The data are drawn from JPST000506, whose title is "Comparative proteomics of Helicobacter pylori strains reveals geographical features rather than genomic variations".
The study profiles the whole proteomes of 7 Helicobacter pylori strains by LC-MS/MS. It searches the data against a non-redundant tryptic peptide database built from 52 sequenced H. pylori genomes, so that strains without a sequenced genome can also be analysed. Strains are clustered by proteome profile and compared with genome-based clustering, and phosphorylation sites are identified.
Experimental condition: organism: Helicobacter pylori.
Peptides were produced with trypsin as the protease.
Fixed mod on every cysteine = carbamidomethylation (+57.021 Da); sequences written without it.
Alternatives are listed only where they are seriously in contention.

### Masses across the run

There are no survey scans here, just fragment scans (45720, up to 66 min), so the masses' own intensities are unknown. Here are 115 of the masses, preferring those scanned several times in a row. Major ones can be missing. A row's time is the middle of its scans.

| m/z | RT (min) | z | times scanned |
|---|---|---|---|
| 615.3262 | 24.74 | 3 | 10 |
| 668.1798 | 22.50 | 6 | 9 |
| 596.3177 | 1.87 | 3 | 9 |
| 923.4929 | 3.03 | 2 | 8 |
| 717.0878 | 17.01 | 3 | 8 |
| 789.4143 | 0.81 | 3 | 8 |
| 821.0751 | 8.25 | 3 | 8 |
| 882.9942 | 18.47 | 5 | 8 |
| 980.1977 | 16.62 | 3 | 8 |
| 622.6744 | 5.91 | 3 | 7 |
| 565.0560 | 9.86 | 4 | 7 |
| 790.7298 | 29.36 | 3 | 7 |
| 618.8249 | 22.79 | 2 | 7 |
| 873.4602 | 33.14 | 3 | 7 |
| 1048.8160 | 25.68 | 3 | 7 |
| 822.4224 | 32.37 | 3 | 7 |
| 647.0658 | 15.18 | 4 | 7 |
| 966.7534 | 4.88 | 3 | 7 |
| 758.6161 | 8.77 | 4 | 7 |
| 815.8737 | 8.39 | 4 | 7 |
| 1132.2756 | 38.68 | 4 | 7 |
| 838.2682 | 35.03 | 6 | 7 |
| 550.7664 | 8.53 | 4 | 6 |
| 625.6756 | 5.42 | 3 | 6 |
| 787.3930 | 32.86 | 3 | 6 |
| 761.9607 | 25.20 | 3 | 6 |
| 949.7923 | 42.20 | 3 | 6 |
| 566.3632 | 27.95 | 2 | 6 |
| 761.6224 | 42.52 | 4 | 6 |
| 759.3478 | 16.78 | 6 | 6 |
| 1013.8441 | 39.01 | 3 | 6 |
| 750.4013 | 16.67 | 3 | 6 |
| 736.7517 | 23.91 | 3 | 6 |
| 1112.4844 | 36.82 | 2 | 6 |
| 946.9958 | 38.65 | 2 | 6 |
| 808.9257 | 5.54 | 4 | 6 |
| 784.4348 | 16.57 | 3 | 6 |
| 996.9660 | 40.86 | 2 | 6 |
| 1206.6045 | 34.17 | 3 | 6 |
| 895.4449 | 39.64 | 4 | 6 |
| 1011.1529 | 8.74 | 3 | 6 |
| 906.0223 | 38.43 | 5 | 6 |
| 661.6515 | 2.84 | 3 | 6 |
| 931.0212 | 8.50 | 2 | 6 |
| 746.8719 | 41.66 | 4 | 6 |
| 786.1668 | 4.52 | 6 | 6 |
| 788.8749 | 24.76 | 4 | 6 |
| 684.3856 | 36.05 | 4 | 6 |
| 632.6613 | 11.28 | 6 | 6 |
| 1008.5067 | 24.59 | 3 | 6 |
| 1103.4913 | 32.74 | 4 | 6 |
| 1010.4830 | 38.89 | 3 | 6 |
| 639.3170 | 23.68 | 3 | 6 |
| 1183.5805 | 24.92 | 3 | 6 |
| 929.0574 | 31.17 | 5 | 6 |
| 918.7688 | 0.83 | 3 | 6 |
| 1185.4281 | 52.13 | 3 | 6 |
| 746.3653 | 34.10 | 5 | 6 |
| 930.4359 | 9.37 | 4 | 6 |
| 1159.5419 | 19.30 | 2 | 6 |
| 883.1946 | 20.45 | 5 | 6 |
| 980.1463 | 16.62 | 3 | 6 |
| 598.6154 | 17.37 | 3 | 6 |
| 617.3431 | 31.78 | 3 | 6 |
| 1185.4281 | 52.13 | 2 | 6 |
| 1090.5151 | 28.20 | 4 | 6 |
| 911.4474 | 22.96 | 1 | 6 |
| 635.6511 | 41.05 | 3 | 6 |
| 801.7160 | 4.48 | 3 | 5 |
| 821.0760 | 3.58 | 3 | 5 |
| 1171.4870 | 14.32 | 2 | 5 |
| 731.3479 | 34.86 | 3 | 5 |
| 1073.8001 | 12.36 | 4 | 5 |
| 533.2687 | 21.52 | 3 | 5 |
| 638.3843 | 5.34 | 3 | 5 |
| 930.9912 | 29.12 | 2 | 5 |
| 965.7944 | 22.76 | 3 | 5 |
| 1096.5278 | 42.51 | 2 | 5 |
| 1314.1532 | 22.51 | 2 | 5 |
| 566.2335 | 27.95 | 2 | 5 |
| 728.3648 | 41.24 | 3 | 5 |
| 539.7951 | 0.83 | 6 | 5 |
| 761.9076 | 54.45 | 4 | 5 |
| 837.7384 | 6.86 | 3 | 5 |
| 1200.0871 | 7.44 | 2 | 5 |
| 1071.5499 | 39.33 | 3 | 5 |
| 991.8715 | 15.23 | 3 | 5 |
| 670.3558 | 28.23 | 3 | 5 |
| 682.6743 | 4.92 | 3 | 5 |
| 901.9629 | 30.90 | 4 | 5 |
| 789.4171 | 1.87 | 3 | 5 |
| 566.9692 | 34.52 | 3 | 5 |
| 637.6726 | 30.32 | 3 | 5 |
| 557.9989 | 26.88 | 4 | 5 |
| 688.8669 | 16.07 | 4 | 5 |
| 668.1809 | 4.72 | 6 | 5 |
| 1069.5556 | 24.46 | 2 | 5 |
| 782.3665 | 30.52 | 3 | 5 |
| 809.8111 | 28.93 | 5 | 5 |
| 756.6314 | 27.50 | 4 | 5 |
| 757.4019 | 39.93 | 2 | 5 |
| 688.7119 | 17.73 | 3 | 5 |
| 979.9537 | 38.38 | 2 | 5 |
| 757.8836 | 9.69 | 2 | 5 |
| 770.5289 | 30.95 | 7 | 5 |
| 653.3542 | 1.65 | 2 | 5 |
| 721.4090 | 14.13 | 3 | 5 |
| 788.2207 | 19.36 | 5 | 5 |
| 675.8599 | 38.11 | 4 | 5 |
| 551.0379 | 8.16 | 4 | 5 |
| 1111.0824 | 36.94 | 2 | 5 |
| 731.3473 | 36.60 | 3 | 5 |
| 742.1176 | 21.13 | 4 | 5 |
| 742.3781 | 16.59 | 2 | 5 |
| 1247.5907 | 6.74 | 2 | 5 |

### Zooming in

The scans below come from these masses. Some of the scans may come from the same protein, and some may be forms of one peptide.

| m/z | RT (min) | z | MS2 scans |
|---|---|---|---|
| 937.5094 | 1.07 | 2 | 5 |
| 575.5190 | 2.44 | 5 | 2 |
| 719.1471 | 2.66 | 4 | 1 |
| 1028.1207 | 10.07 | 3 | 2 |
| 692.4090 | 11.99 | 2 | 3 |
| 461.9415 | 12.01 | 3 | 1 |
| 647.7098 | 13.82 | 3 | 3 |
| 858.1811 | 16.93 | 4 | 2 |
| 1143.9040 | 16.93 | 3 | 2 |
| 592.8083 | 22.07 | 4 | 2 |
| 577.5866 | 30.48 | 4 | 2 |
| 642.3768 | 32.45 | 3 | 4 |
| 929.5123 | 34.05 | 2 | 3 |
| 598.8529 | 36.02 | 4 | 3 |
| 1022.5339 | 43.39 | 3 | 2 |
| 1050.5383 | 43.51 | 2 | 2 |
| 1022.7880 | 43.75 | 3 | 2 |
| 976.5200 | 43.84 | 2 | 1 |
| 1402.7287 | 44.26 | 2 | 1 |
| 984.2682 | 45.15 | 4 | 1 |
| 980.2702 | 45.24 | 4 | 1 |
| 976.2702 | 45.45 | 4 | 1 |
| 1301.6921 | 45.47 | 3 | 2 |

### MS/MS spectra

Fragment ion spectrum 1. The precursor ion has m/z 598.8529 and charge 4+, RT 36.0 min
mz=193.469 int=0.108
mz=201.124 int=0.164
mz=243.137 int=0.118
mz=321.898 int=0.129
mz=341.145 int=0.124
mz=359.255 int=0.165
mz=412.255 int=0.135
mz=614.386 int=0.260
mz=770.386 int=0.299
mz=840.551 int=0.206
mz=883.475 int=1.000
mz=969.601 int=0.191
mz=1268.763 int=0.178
Candidates, best first:
1. MKPQDIGIIQSVLEIIKEPIK	fairly confident, 90%
Protein: COG2958 family protein (HG562_02680, A0AAE7TSC9)
What each peak is: 614.39 is y_5+, 840.55 is y_7+, 969.60 is y_8+, 1268.76 is y_11+, 770.39 is b_7+, 883.48 is b_8+, 341.15 is internal PQD, 412.26 is internal GIIQ

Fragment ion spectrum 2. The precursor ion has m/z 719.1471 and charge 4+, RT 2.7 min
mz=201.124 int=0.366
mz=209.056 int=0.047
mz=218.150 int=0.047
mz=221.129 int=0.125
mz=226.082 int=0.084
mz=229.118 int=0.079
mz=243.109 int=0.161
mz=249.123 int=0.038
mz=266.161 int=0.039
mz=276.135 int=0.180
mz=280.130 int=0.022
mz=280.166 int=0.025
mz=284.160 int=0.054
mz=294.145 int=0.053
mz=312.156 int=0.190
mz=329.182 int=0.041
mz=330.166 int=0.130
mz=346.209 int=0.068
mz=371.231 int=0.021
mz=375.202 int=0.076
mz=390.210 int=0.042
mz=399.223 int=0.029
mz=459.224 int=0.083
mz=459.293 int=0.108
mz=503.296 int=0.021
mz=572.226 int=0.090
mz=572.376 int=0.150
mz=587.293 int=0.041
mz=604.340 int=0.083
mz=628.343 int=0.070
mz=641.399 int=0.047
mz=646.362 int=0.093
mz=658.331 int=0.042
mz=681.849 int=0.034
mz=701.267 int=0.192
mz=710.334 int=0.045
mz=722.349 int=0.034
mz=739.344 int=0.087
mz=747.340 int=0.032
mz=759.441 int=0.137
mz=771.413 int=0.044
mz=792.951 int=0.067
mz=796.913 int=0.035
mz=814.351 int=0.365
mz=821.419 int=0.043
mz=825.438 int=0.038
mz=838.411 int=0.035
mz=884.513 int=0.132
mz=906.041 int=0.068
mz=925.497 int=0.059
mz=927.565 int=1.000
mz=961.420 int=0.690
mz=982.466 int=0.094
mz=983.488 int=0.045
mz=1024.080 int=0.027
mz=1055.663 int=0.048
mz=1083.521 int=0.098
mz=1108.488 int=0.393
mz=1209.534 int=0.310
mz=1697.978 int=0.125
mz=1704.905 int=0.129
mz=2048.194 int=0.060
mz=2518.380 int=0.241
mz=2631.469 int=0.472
Candidates, best first:
1. NQIDNLEHVLLASFSHKPIITLSQR	fairly confident, 90%
Protein: Adenosylmethionine-8-amino-7-oxononanoate aminotransferase (bioA, A0A438PS10)
What each peak is: 390.21 is y_3+, 503.30 is y_4+, 604.34 is y_5+, 927.57 is y_8+, 1055.66 is y_9+, 792.95 is y_14++, 1697.98 is y_15+, 906.04 is y_16++, 2518.38 is y_22+, 2631.47 is y_23+, 243.11 is b_2+, 226.08 is b_2-NH3+, 329.18 is internal LSQ

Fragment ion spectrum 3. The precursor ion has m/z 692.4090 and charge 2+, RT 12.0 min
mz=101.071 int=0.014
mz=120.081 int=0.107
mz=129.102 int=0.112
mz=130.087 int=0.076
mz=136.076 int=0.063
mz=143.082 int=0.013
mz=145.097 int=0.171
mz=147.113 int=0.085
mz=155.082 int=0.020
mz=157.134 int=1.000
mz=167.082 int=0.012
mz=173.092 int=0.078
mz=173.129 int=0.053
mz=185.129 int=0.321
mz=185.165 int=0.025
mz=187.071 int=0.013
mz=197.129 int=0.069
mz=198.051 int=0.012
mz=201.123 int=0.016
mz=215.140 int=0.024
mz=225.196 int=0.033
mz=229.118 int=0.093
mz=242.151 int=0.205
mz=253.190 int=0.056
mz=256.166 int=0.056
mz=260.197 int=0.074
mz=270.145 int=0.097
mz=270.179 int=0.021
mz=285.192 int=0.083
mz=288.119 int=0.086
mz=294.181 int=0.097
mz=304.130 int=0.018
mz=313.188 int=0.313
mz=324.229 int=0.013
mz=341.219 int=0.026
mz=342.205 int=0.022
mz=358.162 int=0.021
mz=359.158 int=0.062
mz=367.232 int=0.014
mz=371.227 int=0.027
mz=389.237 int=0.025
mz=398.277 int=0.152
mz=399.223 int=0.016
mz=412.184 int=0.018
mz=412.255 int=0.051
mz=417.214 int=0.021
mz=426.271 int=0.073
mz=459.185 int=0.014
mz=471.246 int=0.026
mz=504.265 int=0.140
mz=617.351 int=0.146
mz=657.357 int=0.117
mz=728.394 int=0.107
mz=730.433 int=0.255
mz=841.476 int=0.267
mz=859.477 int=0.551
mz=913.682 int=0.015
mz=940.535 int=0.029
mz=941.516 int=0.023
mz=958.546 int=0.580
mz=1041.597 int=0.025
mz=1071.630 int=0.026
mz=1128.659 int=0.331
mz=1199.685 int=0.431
Candidates, best first:
1. AIAGLVEILDELK	confident, 99%
Protein: Adenosylmethionine-8-amino-7-oxononanoate aminotransferase (bioA, A0A438PS10)
What each peak is: 147.11 is y_1+, 260.20 is y_2+, 389.24 is y_3+, 504.27 is y_4+, 617.35 is y_5+, 730.43 is y_6+, 859.48 is y_7+, 958.55 is y_8+, 1071.63 is y_9+, 1128.66 is y_10+, 1199.69 is y_11+, 185.13 is b_2+, 256.17 is b_3+, 313.19 is b_4+, 426.27 is b_5+, 129.10 is y_1-H2O+, 130.09 is y_1-NH3+, 371.23 is y_3-H2O+, 841.48 is y_7-H2O+, 940.54 is y_8-H2O+, 941.52 is y_8-NH3+, 157.13 is a_2+, 285.19 is a_4+, 398.28 is a_5+, 201.12 is internal VE-CO, 229.12 is internal VE, 242.15 is internal IAG, 270.18 is internal GLV, 341.22 is internal AGLV, 342.21 is internal LVE, 358.16 is internal LDE, 399.22 is internal GLVE, 471.25 is internal EILD
Another precursor seems to contribute: TADAAGDGTTTATVLAYSIFK (3+), giving 173.09 is b_2+, 288.12 is b_3+, 294.18 is y_2+, 359.16 is b_4+, 657.36 is y_5+, 728.39 is y_6+, 1041.60 is y_9+

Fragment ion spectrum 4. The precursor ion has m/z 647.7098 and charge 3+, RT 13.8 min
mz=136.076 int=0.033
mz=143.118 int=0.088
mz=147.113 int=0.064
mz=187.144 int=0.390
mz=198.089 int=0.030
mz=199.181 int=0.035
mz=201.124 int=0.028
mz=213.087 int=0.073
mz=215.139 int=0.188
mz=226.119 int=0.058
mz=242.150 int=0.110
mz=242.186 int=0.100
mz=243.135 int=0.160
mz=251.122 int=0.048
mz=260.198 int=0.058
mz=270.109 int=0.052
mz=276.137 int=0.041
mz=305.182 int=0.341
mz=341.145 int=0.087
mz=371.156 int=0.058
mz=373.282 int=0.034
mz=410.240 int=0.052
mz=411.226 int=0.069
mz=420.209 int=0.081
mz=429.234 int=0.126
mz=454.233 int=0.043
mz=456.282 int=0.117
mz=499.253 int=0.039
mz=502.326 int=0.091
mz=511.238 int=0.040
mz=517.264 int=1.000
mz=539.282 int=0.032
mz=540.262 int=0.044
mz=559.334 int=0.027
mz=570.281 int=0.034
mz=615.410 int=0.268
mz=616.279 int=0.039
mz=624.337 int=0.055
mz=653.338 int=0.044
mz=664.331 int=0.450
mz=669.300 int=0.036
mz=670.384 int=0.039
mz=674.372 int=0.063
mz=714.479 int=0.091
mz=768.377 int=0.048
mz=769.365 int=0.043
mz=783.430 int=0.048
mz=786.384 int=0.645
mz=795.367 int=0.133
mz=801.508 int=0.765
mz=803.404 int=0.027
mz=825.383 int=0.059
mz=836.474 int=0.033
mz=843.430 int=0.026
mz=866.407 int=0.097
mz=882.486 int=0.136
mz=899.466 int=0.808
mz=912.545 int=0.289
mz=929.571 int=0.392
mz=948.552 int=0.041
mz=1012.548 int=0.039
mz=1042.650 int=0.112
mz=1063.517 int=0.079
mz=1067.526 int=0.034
Candidates, best first:
1. M(ox)KPQDIGIIQSVLEIIK	confident, 99%
Protein: COG2958 family protein (HG562_02680, A0AAE7TSC9)
What each peak is: 147.11 is y_1+, 260.20 is y_2+, 373.28 is y_3+, 187.14 is y_3++, 502.33 is y_4+, 615.41 is y_5+, 714.48 is y_6+, 801.51 is y_7+, 929.57 is y_8+, 1042.65 is y_9+, 276.14 is b_2+, 616.28 is b_5+, 786.38 is b_7+, 899.47 is b_8+, 1012.55 is b_9+, 242.19 is y_2-H2O+, 912.55 is y_8-NH3+, 456.28 is y_8-H2O++, 768.38 is b_7-H2O+, 769.37 is b_7-NH3+, 948.55 is b_9-CH4SO+, 215.14 is internal LE-CO, 226.12 is internal PQ, 242.15 is internal IQ, 243.14 is internal LE, 341.15 is internal PQD, 429.23 is internal SVLE, 454.23 is internal PQDI, 624.34 is internal PQDIGI

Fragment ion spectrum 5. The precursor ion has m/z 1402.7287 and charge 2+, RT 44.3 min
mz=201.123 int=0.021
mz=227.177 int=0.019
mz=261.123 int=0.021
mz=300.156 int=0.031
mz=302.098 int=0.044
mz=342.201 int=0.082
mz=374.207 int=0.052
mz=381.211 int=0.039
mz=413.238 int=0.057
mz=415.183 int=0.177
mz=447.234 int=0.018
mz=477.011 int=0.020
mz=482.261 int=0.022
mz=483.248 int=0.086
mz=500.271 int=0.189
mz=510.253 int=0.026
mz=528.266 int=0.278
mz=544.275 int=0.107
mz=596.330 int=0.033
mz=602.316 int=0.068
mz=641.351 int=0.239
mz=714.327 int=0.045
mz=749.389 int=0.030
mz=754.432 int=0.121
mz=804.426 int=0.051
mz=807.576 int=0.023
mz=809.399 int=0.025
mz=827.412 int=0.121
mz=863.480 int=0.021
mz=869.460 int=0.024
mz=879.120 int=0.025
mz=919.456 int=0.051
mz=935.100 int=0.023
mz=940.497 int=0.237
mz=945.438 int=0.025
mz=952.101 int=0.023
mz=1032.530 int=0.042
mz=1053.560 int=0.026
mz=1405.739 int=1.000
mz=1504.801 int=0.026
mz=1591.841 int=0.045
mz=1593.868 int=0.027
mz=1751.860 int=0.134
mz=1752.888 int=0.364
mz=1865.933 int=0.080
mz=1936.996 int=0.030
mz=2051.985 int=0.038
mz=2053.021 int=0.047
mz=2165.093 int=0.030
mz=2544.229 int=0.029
Candidates, best first:
1. LGEDIILDAICSVPYLIDFIYAYK	confident, 99%
Protein: RNA polymerase sigma factor RpoD (rpoD, Q9ZMY3)
What each peak is: 381.21 is y_3+, 544.28 is y_4+, 804.43 is y_6+, 919.46 is y_7+, 1032.53 is y_8+, 1405.74 is y_11+, 1504.80 is y_12+, 1591.84 is y_13+, 1751.86 is y_14+, 300.16 is b_3+, 415.18 is b_4+, 528.27 is b_5+, 641.35 is b_6+, 754.43 is b_7+, 869.46 is b_8+, 940.50 is b_9+, 510.25 is b_5-H2O+, 500.27 is a_5+, 227.18 is internal II, 261.12 is internal PY, 302.10 is internal GED, 342.20 is internal DII, 374.21 is internal PYL, 413.24 is internal ILDA, 602.32 is internal PYLID, 749.39 is internal PYLIDF

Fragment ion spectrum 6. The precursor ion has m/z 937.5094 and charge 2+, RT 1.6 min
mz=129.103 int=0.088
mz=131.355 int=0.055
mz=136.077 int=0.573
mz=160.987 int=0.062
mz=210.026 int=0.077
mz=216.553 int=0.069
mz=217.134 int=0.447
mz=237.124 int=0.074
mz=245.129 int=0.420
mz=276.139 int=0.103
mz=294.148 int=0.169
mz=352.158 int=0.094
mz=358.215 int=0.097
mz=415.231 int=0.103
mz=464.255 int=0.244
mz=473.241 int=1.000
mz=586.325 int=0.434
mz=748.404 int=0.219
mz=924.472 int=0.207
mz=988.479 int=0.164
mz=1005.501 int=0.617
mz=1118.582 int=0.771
Candidates, best first:
1. GLPFLDLIQEGNIGLM(ox)K	fairly confident, 90%
Protein: RNA polymerase sigma factor RpoD (rpoD, Q9ZMY3)
What each peak is: 294.15 is y_2+, 464.26 is y_4+, 748.40 is y_7+, 1005.50 is y_9+, 1118.58 is y_10+, 415.23 is b_4+, 129.10 is y_1-H2O+, 276.14 is y_2-H2O+, 988.48 is y_9-NH3+, 473.24 is internal PFLD, 586.33 is internal PFLDL

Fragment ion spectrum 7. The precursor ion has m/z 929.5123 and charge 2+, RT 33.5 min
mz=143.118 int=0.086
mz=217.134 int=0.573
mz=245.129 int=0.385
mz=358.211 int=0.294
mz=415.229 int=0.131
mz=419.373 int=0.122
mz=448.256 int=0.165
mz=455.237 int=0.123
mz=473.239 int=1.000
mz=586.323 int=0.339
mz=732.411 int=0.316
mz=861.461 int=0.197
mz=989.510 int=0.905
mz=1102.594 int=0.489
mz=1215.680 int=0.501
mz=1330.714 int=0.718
Relative to scan 6, the neutral mass is about 15.99 Da lighter. Shared peaks include that scan's b_4+. Moved by the same mass: that scan's y_4+ to 448.26, y_7+ to 732.41, y_9+ to 989.51, y_10+ to 1102.59.
Candidates, best first:
1. GLPFLDLIQEGNIGLMK	confident, 99%
Protein: RNA polymerase sigma factor RpoD (rpoD, Q9ZMY3)
What each peak is: 448.26 is y_4+, 732.41 is y_7+, 861.46 is y_8+, 989.51 is y_9+, 1102.59 is y_10+, 1215.68 is y_11+, 1330.71 is y_12+, 415.23 is b_4+, 143.12 is a_2+, 217.13 is internal PF-CO, 245.13 is internal PF, 358.21 is internal LPF, 473.24 is internal PFLD, 586.32 is internal PFLDL

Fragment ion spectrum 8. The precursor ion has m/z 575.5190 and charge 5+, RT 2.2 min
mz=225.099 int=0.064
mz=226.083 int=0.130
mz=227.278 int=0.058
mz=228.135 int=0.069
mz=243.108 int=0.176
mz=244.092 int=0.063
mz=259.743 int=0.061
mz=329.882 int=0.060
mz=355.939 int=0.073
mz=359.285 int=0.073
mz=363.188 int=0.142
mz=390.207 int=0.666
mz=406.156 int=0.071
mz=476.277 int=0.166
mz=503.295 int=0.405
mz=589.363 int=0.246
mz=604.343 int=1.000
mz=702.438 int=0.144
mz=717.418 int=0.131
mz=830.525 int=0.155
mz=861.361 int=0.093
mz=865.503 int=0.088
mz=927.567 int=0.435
Same neutral mass as scan 2, in a different charge state and at about the same time. The peaks in common include that scan's b_2+, y_3+, y_4+, y_5+ and y_8+.
Candidates, best first:
1. NQIDNLEHVLLASFSHKPIITLSQR	fairly confident, 90%
Protein: Adenosylmethionine-8-amino-7-oxononanoate aminotransferase (bioA, A0A438PS10)
What each peak is: 390.21 is y_3+, 503.30 is y_4+, 604.34 is y_5+, 717.42 is y_6+, 830.53 is y_7+, 927.57 is y_8+, 476.28 is y_12+++, 243.11 is b_2+, 225.10 is b_2-H2O+, 226.08 is b_2-NH3+, 228.14 is internal NL

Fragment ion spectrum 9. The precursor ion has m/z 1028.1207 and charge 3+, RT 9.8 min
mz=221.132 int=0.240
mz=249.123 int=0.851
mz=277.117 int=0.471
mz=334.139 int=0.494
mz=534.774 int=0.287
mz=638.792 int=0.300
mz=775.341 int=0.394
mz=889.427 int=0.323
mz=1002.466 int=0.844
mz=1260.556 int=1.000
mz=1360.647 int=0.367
Candidates, best first:
1. FEGYDLSDIM(ox)QGFGFVEENLTECTHK	tentative, 60%
Protein: NADH-quinone oxidoreductase subunit G (F7209_05235, A0ABD6HSG3), if the peptide is right
What each peak is: 775.34 is y_6+, 1002.47 is y_8+, 1260.56 is y_10+, 277.12 is b_2+, 334.14 is b_3+, 249.12 is a_2+

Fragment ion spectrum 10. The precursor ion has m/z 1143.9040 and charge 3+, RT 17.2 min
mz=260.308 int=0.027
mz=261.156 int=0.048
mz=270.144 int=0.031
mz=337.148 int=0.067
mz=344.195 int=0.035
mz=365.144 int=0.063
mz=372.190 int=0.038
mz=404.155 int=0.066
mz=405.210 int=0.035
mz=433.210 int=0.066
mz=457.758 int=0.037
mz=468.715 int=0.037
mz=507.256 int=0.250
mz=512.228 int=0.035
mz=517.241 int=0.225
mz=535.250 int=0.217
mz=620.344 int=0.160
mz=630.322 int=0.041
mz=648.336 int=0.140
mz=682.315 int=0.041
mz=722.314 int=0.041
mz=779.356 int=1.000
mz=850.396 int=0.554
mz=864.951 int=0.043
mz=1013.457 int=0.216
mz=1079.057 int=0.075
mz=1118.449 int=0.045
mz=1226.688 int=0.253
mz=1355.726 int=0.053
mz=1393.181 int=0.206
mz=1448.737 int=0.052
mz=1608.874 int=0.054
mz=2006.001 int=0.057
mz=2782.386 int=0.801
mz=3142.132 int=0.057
Candidates, best first:
1. GISGGYLPLSVLLTHNEIYNQFYAPYEENK	fairly confident, 90%
Protein: a variant or close relative of Adenosylmethionine-8-amino-7-oxononanoate aminotransferase (bioA, A0A438PS10)
What each peak is: 261.16 is y_2+, 682.32 is y_5+, 779.36 is y_6+, 850.40 is y_7+, 1013.46 is y_8+, 2782.39 is y_23+, 372.19 is b_5+, 535.25 is b_6+, 648.34 is b_7+, 517.24 is b_6-H2O+, 630.32 is b_7-H2O+, 344.20 is a_5+, 507.26 is a_6+, 620.34 is a_7+, 365.14 is internal SGGY

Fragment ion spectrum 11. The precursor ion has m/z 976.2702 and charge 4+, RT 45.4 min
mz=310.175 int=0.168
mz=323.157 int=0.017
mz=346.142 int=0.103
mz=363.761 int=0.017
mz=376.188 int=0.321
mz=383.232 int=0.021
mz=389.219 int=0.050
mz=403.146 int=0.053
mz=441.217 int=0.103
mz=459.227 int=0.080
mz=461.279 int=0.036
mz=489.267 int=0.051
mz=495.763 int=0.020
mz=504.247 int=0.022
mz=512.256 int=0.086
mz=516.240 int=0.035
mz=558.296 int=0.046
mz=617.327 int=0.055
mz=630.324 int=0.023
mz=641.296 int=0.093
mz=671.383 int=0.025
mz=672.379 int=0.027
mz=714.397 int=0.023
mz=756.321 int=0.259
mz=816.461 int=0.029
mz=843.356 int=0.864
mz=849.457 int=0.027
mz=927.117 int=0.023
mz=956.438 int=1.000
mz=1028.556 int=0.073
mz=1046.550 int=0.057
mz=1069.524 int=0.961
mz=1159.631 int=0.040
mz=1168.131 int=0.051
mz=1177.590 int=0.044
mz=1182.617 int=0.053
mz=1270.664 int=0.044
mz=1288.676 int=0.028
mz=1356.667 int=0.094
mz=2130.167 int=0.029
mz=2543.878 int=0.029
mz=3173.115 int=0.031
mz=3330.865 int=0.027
Candidates, best first:
1. LDFLQSATGLILALFMIAHMFLVSSILISDEAMYK	fairly confident, 90%
Protein: Fumarate reductase cytochrome b subunit (frdC, O06912)
What each peak is: 310.18 is y_2+, 441.22 is y_3+, 512.26 is y_4+, 641.30 is y_5+, 756.32 is y_6+, 843.36 is y_7+, 956.44 is y_8+, 1069.52 is y_9+, 1182.62 is y_10+, 1356.67 is y_12+, 376.19 is b_3+, 489.27 is b_4+, 617.33 is b_5+, 1046.55 is b_10+, 1159.63 is b_11+, 1028.56 is b_19++, 849.46 is y_15-H2O++, 389.22 is internal FLQ, 403.15 is internal SDEA, 504.25 is internal DFLQ

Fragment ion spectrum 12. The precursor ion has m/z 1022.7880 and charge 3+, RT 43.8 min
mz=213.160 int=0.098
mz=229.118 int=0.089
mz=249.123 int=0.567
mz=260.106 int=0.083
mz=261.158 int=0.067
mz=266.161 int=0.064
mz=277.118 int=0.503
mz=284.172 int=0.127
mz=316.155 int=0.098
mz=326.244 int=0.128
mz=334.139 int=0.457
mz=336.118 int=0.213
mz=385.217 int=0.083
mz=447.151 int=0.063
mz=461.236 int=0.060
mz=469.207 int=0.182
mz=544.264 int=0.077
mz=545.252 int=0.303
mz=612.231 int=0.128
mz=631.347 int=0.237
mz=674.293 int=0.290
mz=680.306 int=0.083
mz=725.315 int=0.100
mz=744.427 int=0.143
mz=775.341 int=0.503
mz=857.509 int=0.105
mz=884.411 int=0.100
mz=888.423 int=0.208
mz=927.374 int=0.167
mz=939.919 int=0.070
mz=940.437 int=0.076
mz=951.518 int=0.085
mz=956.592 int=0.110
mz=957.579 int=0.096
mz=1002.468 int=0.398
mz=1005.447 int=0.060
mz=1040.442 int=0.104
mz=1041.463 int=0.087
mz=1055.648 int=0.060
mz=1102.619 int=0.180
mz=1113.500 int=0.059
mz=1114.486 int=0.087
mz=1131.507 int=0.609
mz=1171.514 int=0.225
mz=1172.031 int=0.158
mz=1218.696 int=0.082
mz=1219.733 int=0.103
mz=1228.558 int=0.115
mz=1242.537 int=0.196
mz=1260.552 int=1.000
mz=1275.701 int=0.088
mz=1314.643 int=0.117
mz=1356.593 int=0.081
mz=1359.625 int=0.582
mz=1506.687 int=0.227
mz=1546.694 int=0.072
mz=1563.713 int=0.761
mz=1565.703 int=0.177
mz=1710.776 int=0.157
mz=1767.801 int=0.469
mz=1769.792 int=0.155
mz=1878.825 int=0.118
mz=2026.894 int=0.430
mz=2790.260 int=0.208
Candidates, best first:
1. FEGYDLSDIMQGFGFVEENLTECTHK	confident, 99%
Protein: NADH-quinone oxidoreductase subunit G (F7209_05235, A0ABD6HSG3)
What each peak is: 284.17 is y_2+, 385.22 is y_3+, 545.25 is y_4+, 674.29 is y_5+, 775.34 is y_6+, 888.42 is y_7+, 1002.47 is y_8+, 1131.51 is y_9+, 1260.55 is y_10+, 1359.63 is y_11+, 680.31 is y_11++, 1506.69 is y_12+, 1563.71 is y_13+, 1710.78 is y_14+, 1767.80 is y_15+, 884.41 is y_15++, 2026.89 is y_17+, 2790.26 is y_24+, 277.12 is b_2+, 334.14 is b_3+, 612.23 is b_5+, 725.32 is b_6+, 927.37 is b_8+, 1171.51 is b_10+, 1356.59 is b_12+, 266.16 is y_2-H2O+, 1113.50 is y_9-H2O+, 1114.49 is y_9-NH3+, 1242.54 is y_10-H2O+, 1546.69 is y_13-NH3+, 1878.83 is y_16-NH3+, 939.92 is y_16-NH3++, 1005.45 is y_17-NH3++, 249.12 is a_2+, 229.12 is internal DL, 260.11 is internal MQ, 336.12 is internal GYD

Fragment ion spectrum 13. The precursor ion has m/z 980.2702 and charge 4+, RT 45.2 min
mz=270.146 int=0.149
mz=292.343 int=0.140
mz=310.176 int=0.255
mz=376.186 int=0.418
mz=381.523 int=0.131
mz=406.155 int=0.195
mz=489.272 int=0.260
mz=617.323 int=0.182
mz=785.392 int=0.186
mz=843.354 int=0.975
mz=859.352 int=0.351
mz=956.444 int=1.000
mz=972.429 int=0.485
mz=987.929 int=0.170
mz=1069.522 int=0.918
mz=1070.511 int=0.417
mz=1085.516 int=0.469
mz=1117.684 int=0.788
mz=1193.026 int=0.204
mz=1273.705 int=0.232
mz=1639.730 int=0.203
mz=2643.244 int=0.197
Candidates, best first:
1. LDFLQSATGLILALFMIAHMFLVSSILISDEAM(ox)YK	doubtful, 20%
2. LDFLQSATGLILALFM(ox)IAHMFLVSSILISDEAMYK	doubtful, 20%
3. LDFLQSATGLILALFMIAHM(ox)FLVSSILISDEAMYK	doubtful, 15%
Localization is not certain.
Protein: Fumarate reductase cytochrome b subunit (frdC, O06912), if the peptide is right
What each peak is (top candidate): 310.18 is y_2+, 859.35 is y_7+, 972.43 is y_8+, 1085.52 is y_9+, 376.19 is b_3+, 489.27 is b_4+, 617.32 is b_5+, 1273.71 is b_23++

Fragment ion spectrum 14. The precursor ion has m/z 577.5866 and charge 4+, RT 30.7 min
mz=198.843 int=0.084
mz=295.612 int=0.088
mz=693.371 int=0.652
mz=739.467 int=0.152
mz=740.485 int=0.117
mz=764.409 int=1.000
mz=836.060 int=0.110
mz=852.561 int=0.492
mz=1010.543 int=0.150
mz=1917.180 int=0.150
Candidates, best first:
1. LVVKDLALFAGGLFVAGFDAKR	tentative, 60%
Protein: DUF417 domain-containing protein (F7209_03585, A0ABD6HTA9), if the peptide is right
What each peak is: 693.37 is y_6+, 764.41 is y_7+, 1010.54 is y_9+, 739.47 is b_7+, 852.56 is b_8+

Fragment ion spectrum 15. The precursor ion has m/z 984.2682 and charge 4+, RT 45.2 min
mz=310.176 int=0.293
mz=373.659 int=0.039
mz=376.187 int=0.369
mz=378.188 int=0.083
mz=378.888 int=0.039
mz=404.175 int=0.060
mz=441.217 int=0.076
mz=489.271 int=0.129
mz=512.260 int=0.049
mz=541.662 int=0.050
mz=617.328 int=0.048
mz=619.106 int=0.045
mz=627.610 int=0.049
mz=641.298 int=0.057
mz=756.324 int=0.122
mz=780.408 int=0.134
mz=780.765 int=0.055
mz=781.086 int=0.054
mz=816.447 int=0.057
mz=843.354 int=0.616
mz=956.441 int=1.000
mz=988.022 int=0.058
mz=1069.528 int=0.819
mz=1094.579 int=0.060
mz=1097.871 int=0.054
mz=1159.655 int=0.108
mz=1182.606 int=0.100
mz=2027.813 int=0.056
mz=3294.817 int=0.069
Against scan 11, the neutral mass is about 31.99 Da heavier. Recurring here: that scan's y_3+, y_4+, y_5+, y_6+, y_7+, y_8+, y_9+ and y_10+.
Candidates, best first:
1. LDFLQSATGLILALFM(ox)IAHM(ox)FLVSSILISDEAMYK	fairly confident, 90%
Protein: Fumarate reductase cytochrome b subunit (frdC, O06912)
What each peak is: 310.18 is y_2+, 441.22 is y_3+, 512.26 is y_4+, 641.30 is y_5+, 756.32 is y_6+, 843.35 is y_7+, 956.44 is y_8+, 1069.53 is y_9+, 1182.61 is y_10+, 376.19 is b_3+, 489.27 is b_4+, 617.33 is b_5+

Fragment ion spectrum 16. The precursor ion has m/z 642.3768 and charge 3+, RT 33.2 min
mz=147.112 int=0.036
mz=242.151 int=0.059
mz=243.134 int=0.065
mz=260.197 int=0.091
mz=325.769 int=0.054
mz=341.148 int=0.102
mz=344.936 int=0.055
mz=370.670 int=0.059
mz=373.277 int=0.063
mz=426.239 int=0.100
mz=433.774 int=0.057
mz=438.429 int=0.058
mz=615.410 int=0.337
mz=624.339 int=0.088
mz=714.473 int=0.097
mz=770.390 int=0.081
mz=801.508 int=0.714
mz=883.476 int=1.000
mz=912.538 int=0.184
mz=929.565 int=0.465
Relative to scan 4, the neutral mass is about 16.00 Da lighter. The peaks in common include scan 4's y_1+, y_2+, y_3+, y_5+, y_6+, y_7+ and y_8+. Shifted by that mass: scan 4's b_7+ to 770.39, b_8+ to 883.48.
Candidates, best first:
1. MKPQDIGIIQSVLEIIK	confident, 99%
Protein: COG2958 family protein (HG562_02680, A0AAE7TSC9)
What each peak is: 147.11 is y_1+, 260.20 is y_2+, 373.28 is y_3+, 615.41 is y_5+, 714.47 is y_6+, 801.51 is y_7+, 929.57 is y_8+, 243.13 is b_4++, 770.39 is b_7+, 883.48 is b_8+, 912.54 is y_8-NH3+, 242.15 is internal IQ, 341.15 is internal PQD, 624.34 is internal PQDIGI

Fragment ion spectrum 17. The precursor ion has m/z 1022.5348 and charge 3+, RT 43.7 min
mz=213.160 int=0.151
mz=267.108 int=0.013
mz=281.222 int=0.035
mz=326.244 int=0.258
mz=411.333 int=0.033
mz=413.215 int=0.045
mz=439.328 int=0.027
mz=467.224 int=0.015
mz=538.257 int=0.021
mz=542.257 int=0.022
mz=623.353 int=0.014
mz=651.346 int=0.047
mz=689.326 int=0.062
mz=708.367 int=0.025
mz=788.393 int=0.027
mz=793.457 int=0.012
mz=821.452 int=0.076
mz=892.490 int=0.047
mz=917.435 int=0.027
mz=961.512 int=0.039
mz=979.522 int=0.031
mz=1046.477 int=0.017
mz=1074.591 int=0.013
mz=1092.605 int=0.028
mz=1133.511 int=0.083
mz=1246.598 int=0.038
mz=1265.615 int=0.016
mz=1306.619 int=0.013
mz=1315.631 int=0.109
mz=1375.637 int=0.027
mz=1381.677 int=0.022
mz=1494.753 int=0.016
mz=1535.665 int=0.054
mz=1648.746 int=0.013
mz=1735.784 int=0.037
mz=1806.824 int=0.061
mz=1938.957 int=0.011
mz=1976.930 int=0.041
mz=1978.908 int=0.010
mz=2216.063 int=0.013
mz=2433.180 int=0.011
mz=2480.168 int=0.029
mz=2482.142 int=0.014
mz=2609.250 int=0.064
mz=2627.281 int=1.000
Candidates, best first:
1. LVLIPPSANALGIASLCELSEEVFEHEK	confident, 99%
Protein: a variant or close relative of NADH-quinone oxidoreductase subunit G (F7209_05235, A0ABD6HSG3)
What each peak is: 413.22 is y_3+, 542.26 is y_4+, 689.33 is y_5+, 788.39 is y_6+, 917.44 is y_7+, 1046.48 is y_8+, 1133.51 is y_9+, 1246.60 is y_10+, 1375.64 is y_11+, 1535.67 is y_12+, 1648.75 is y_13+, 1735.78 is y_14+, 1806.82 is y_15+, 1976.93 is y_17+, 2433.18 is y_22+, 1265.62 is y_23++, 2627.28 is y_24+, 213.16 is b_2+, 326.24 is b_3+, 439.33 is b_4+, 2609.25 is y_24-H2O+, 411.33 is a_4+, 267.11 is internal EH, 467.22 is internal PPSAN

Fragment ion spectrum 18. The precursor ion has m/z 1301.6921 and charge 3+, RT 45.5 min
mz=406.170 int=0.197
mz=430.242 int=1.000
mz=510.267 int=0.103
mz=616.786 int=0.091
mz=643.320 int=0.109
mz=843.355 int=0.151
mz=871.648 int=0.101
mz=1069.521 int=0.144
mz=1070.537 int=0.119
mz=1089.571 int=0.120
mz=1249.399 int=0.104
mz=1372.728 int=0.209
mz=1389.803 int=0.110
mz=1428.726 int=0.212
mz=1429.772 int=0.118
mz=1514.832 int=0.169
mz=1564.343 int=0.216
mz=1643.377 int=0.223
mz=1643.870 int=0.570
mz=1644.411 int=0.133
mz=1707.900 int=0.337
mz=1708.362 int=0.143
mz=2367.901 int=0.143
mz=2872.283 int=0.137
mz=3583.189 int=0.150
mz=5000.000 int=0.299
Candidates, best first:
1. LDFLQSATGLILALFMIAHMFLVSSILISDEAMYK selected as M+1	tentative, 60%
Protein: Fumarate reductase cytochrome b subunit (frdC, O06912), if the peptide is right
What each peak is: 843.36 is y_7+, 1069.52 is y_9+, 1564.34 is y_28++, 1643.38 is y_30++, 1643.87 is y_30++ isotope

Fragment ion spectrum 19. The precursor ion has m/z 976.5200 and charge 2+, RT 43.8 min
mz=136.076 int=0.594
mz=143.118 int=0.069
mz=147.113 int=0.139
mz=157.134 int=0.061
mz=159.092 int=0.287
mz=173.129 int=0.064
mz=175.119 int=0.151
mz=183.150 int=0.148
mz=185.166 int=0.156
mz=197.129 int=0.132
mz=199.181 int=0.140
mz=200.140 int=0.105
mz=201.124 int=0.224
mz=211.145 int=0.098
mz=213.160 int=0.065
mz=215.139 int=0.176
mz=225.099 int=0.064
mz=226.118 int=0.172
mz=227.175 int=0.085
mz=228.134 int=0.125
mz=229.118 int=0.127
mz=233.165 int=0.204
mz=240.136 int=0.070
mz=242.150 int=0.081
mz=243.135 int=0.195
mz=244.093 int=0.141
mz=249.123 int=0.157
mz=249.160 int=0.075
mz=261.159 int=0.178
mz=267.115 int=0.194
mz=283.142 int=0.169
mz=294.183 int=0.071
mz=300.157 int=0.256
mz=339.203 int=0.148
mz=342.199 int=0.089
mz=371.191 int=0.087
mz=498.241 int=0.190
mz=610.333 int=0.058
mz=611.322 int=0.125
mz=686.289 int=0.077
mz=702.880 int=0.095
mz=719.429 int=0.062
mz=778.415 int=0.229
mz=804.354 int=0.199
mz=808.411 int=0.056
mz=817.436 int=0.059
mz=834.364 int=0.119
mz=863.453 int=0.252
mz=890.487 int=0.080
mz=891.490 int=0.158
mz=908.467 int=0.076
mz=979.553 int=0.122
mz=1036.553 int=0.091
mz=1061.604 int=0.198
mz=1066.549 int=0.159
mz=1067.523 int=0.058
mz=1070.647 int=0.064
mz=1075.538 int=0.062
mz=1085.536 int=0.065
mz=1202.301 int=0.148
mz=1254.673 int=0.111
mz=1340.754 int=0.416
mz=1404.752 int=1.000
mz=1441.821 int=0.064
Candidates, best first:
1. ADLFTPQLINEVIGM(ox)FK	leaning, 70%
Protein: Ribonucleoside-diphosphate reductase subunit beta (nrdB, P55983), if the peptide is right
What each peak is: 147.11 is y_1+, 294.18 is y_2+, 498.24 is y_4+, 611.32 is y_5+, 1066.55 is y_9+, 1404.75 is y_12+, 702.88 is y_12++, 300.16 is b_3+, 1340.75 is y_12-CH4SO+, 339.20 is internal PQL

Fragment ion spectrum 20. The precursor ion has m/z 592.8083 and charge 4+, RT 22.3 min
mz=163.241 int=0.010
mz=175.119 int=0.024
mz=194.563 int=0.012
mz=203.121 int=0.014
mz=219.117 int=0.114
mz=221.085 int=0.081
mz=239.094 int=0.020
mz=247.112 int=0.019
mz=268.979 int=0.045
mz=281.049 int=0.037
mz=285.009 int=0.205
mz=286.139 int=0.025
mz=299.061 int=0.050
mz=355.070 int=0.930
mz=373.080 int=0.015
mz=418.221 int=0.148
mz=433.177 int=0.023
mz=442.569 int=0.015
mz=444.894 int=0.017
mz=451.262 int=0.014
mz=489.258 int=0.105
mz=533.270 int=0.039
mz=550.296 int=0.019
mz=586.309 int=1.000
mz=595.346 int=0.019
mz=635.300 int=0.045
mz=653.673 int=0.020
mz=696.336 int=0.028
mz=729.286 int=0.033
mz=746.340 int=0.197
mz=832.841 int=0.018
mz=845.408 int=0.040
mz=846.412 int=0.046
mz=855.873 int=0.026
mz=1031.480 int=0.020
Candidates, best first: unidentified

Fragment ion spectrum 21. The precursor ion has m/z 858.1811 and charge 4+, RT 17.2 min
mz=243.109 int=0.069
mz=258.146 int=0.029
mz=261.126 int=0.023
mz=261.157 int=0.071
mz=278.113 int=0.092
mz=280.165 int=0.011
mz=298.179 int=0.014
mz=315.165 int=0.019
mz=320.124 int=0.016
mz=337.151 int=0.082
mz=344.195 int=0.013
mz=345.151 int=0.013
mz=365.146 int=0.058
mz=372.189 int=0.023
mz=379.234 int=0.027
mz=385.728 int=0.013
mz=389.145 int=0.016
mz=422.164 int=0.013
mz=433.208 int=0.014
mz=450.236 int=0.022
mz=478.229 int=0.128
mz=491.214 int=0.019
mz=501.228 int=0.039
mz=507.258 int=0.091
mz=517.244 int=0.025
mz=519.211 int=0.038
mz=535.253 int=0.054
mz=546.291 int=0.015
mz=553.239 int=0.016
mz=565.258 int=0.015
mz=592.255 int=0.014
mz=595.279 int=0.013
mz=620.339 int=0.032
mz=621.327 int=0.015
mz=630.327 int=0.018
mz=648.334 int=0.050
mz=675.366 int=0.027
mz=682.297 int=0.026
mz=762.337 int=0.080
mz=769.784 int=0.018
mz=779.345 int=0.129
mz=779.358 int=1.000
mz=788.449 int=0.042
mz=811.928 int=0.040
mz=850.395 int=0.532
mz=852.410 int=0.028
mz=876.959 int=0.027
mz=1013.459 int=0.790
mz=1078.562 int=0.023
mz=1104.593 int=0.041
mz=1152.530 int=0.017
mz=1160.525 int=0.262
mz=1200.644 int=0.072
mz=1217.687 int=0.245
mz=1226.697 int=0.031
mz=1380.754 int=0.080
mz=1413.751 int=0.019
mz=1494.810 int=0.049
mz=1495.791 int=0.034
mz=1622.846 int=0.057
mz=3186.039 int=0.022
Same neutral mass as scan 10, in a different charge state and at about the same time. Shared peaks include scan 10's b_5+, b_6+, b_7+, y_2+, y_6+, y_7+ and y_8+.
Candidates, best first:
1. GISGGYLPLSVLLTHNEIYNQFYAPYEENK	fairly confident, 90%
Protein: a variant or close relative of Adenosylmethionine-8-amino-7-oxononanoate aminotransferase (bioA, A0A438PS10)
What each peak is: 261.16 is y_2+, 682.30 is y_5+, 779.36 is y_6+, 850.40 is y_7+, 1013.46 is y_8+, 1160.53 is y_9+, 258.15 is b_3+, 315.17 is b_4+, 372.19 is b_5+, 535.25 is b_6+, 648.33 is b_7+, 501.23 is y_4-H2O+, 762.34 is y_6-NH3+, 517.24 is b_6-H2O+, 630.33 is b_7-H2O+, 344.20 is a_5+, 507.26 is a_6+, 620.34 is a_7+, 243.11 is internal NQ, 278.11 is internal YN, 365.15 is internal SGGY, 519.21 is internal PYEE, 553.24 is internal YNQF

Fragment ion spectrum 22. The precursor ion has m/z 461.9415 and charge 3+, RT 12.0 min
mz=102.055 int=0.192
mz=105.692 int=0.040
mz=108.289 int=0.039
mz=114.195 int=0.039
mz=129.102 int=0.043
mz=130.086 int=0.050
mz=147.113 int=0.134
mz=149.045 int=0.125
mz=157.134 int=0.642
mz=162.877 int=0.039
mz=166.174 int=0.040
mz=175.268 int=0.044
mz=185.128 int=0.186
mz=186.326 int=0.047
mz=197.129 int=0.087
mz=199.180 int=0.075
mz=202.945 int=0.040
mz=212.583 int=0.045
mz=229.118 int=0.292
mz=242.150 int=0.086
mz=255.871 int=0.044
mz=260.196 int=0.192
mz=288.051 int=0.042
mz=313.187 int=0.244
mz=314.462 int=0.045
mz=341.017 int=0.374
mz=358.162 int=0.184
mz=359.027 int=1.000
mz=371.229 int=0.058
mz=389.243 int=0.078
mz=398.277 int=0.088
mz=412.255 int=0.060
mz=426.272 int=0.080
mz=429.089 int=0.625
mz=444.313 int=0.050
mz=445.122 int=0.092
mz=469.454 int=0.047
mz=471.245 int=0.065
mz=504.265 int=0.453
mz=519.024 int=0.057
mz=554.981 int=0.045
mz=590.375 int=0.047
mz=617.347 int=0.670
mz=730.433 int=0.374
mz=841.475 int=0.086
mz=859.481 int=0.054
The same neutral mass as scan 3, in a different charge state and at about the same time. Recurring here: that scan's b_5+, y_1+, y_2+, y_3+, y_4+, y_5+, y_6+ and y_7+.
Candidates, best first:
1. AIAGLVEILDELK	confident, 99%
Protein: Adenosylmethionine-8-amino-7-oxononanoate aminotransferase (bioA, A0A438PS10)
What each peak is: 147.11 is y_1+, 260.20 is y_2+, 389.24 is y_3+, 504.27 is y_4+, 617.35 is y_5+, 730.43 is y_6+, 859.48 is y_7+, 185.13 is b_2+, 313.19 is b_4+, 426.27 is b_5+, 129.10 is y_1-H2O+, 130.09 is y_1-NH3+, 371.23 is y_3-H2O+, 841.48 is y_7-H2O+, 157.13 is a_2+, 398.28 is a_5+, 229.12 is internal VE, 242.15 is internal IAG, 358.16 is internal LDE, 471.25 is internal EILD, 102.06 is E immonium

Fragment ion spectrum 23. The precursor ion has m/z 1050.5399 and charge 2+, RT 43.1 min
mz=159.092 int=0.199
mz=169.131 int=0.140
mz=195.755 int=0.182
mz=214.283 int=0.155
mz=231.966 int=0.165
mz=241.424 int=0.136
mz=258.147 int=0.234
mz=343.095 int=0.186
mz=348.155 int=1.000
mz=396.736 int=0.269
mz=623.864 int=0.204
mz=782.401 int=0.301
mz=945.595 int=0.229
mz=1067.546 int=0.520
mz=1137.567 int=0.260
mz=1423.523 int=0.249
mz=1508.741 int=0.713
Candidates, best first:
1. TTYLLLEEAGINLETYEK	tentative, 60%
Protein: NADH-quinone oxidoreductase subunit G (F7209_05235, A0ABD6HSG3), if the peptide is right
What each peak is: 782.40 is y_6+, 1137.57 is y_10+, 1508.74 is y_13+, 258.15 is y_2-H2O+, 348.16 is b_3-H2O+

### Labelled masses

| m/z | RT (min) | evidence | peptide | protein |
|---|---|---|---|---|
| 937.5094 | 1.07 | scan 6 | GLPFLDLIQEGNIGLM(ox)K | rpoD |
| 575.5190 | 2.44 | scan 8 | NQIDNLEHVLLASFSHKPIITLSQR | bioA |
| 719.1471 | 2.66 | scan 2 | NQIDNLEHVLLASFSHKPIITLSQR | bioA |
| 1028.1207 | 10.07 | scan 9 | FEGYDLSDIM(ox)QGFGFVEENLTECTHK (uncertain) | NADH-quinone oxidoreductase subunit G (A0ABD6HSG3), if the peptide is right |
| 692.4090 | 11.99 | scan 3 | AIAGLVEILDELK | bioA |
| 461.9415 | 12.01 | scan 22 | AIAGLVEILDELK | bioA |
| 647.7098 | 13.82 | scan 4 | M(ox)KPQDIGIIQSVLEIIK | COG2958 family protein (A0AAE7TSC9) |
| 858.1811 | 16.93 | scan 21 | GISGGYLPLSVLLTHNEIYNQFYAPYEENK | a variant or close relative of bioA |
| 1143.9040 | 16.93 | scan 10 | GISGGYLPLSVLLTHNEIYNQFYAPYEENK | a variant or close relative of bioA |
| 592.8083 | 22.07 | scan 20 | not assigned | - |
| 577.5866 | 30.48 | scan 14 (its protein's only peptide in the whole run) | LVVKDLALFAGGLFVAGFDAKR (uncertain) | DUF417 domain-containing protein (A0ABD6HTA9), if the peptide is right (rests on one peptide) |
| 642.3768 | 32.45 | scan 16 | MKPQDIGIIQSVLEIIK | COG2958 family protein (A0AAE7TSC9) |
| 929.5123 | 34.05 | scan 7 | GLPFLDLIQEGNIGLMK | rpoD |
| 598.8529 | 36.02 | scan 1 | MKPQDIGIIQSVLEIIKEPIK | COG2958 family protein (A0AAE7TSC9) |
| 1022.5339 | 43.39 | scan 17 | LVLIPPSANALGIASLCELSEEVFEHEK | a variant or close relative of NADH-quinone oxidoreductase subunit G (A0ABD6HSG3) |
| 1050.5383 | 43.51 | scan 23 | TTYLLLEEAGINLETYEK (uncertain) | NADH-quinone oxidoreductase subunit G (A0ABD6HSG3), if the peptide is right |
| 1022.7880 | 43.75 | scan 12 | FEGYDLSDIMQGFGFVEENLTECTHK | NADH-quinone oxidoreductase subunit G (A0ABD6HSG3) |
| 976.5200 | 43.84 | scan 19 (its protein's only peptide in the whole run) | ADLFTPQLINEVIGM(ox)FK (uncertain) | nrdB, if the peptide is right (rests on one peptide) |
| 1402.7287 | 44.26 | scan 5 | LGEDIILDAICSVPYLIDFIYAYK | rpoD |
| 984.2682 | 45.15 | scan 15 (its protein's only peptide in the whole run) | LDFLQSATGLILALFM(ox)IAHM(ox)FLVSSILISDEAMYK | frdC (rests on one peptide) |
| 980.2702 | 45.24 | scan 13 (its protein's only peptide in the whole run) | LDFLQSATGLILALFMIAHMFLVSSILISDEAM(ox)YK (only a guess) | frdC, if the peptide is right (rests on one peptide) |
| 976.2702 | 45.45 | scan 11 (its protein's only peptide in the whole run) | LDFLQSATGLILALFMIAHMFLVSSILISDEAMYK | frdC (rests on one peptide) |
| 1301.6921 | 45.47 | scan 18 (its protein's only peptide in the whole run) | LDFLQSATGLILALFMIAHMFLVSSILISDEAMYK selected as M+1 (uncertain) | frdC, if the peptide is right (rests on one peptide) |

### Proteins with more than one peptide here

- Scans 1, 4 and 16: 2 peptides of COG2958 family protein (HG562_02680, A0AAE7TSC9). These scans cover residues 1-21 of its 310 residues.
- Scans 2, 3, 8, 10, 21 and 22: 3 peptides of Adenosylmethionine-8-amino-7-oxononanoate aminotransferase (bioA, A0A438PS10) or of its close relatives.
- Scans 5, 6 and 7: 2 peptides of RNA polymerase sigma factor RpoD (rpoD, Q9ZMY3). These scans cover residues 197-220 and 465-481 of its 681 residues.
- Scans 12 and 17: 2 peptides of NADH-quinone oxidoreductase subunit G (F7209_05235, A0ABD6HSG3) or of its close relatives. Scans 9 and 23 may belong here too.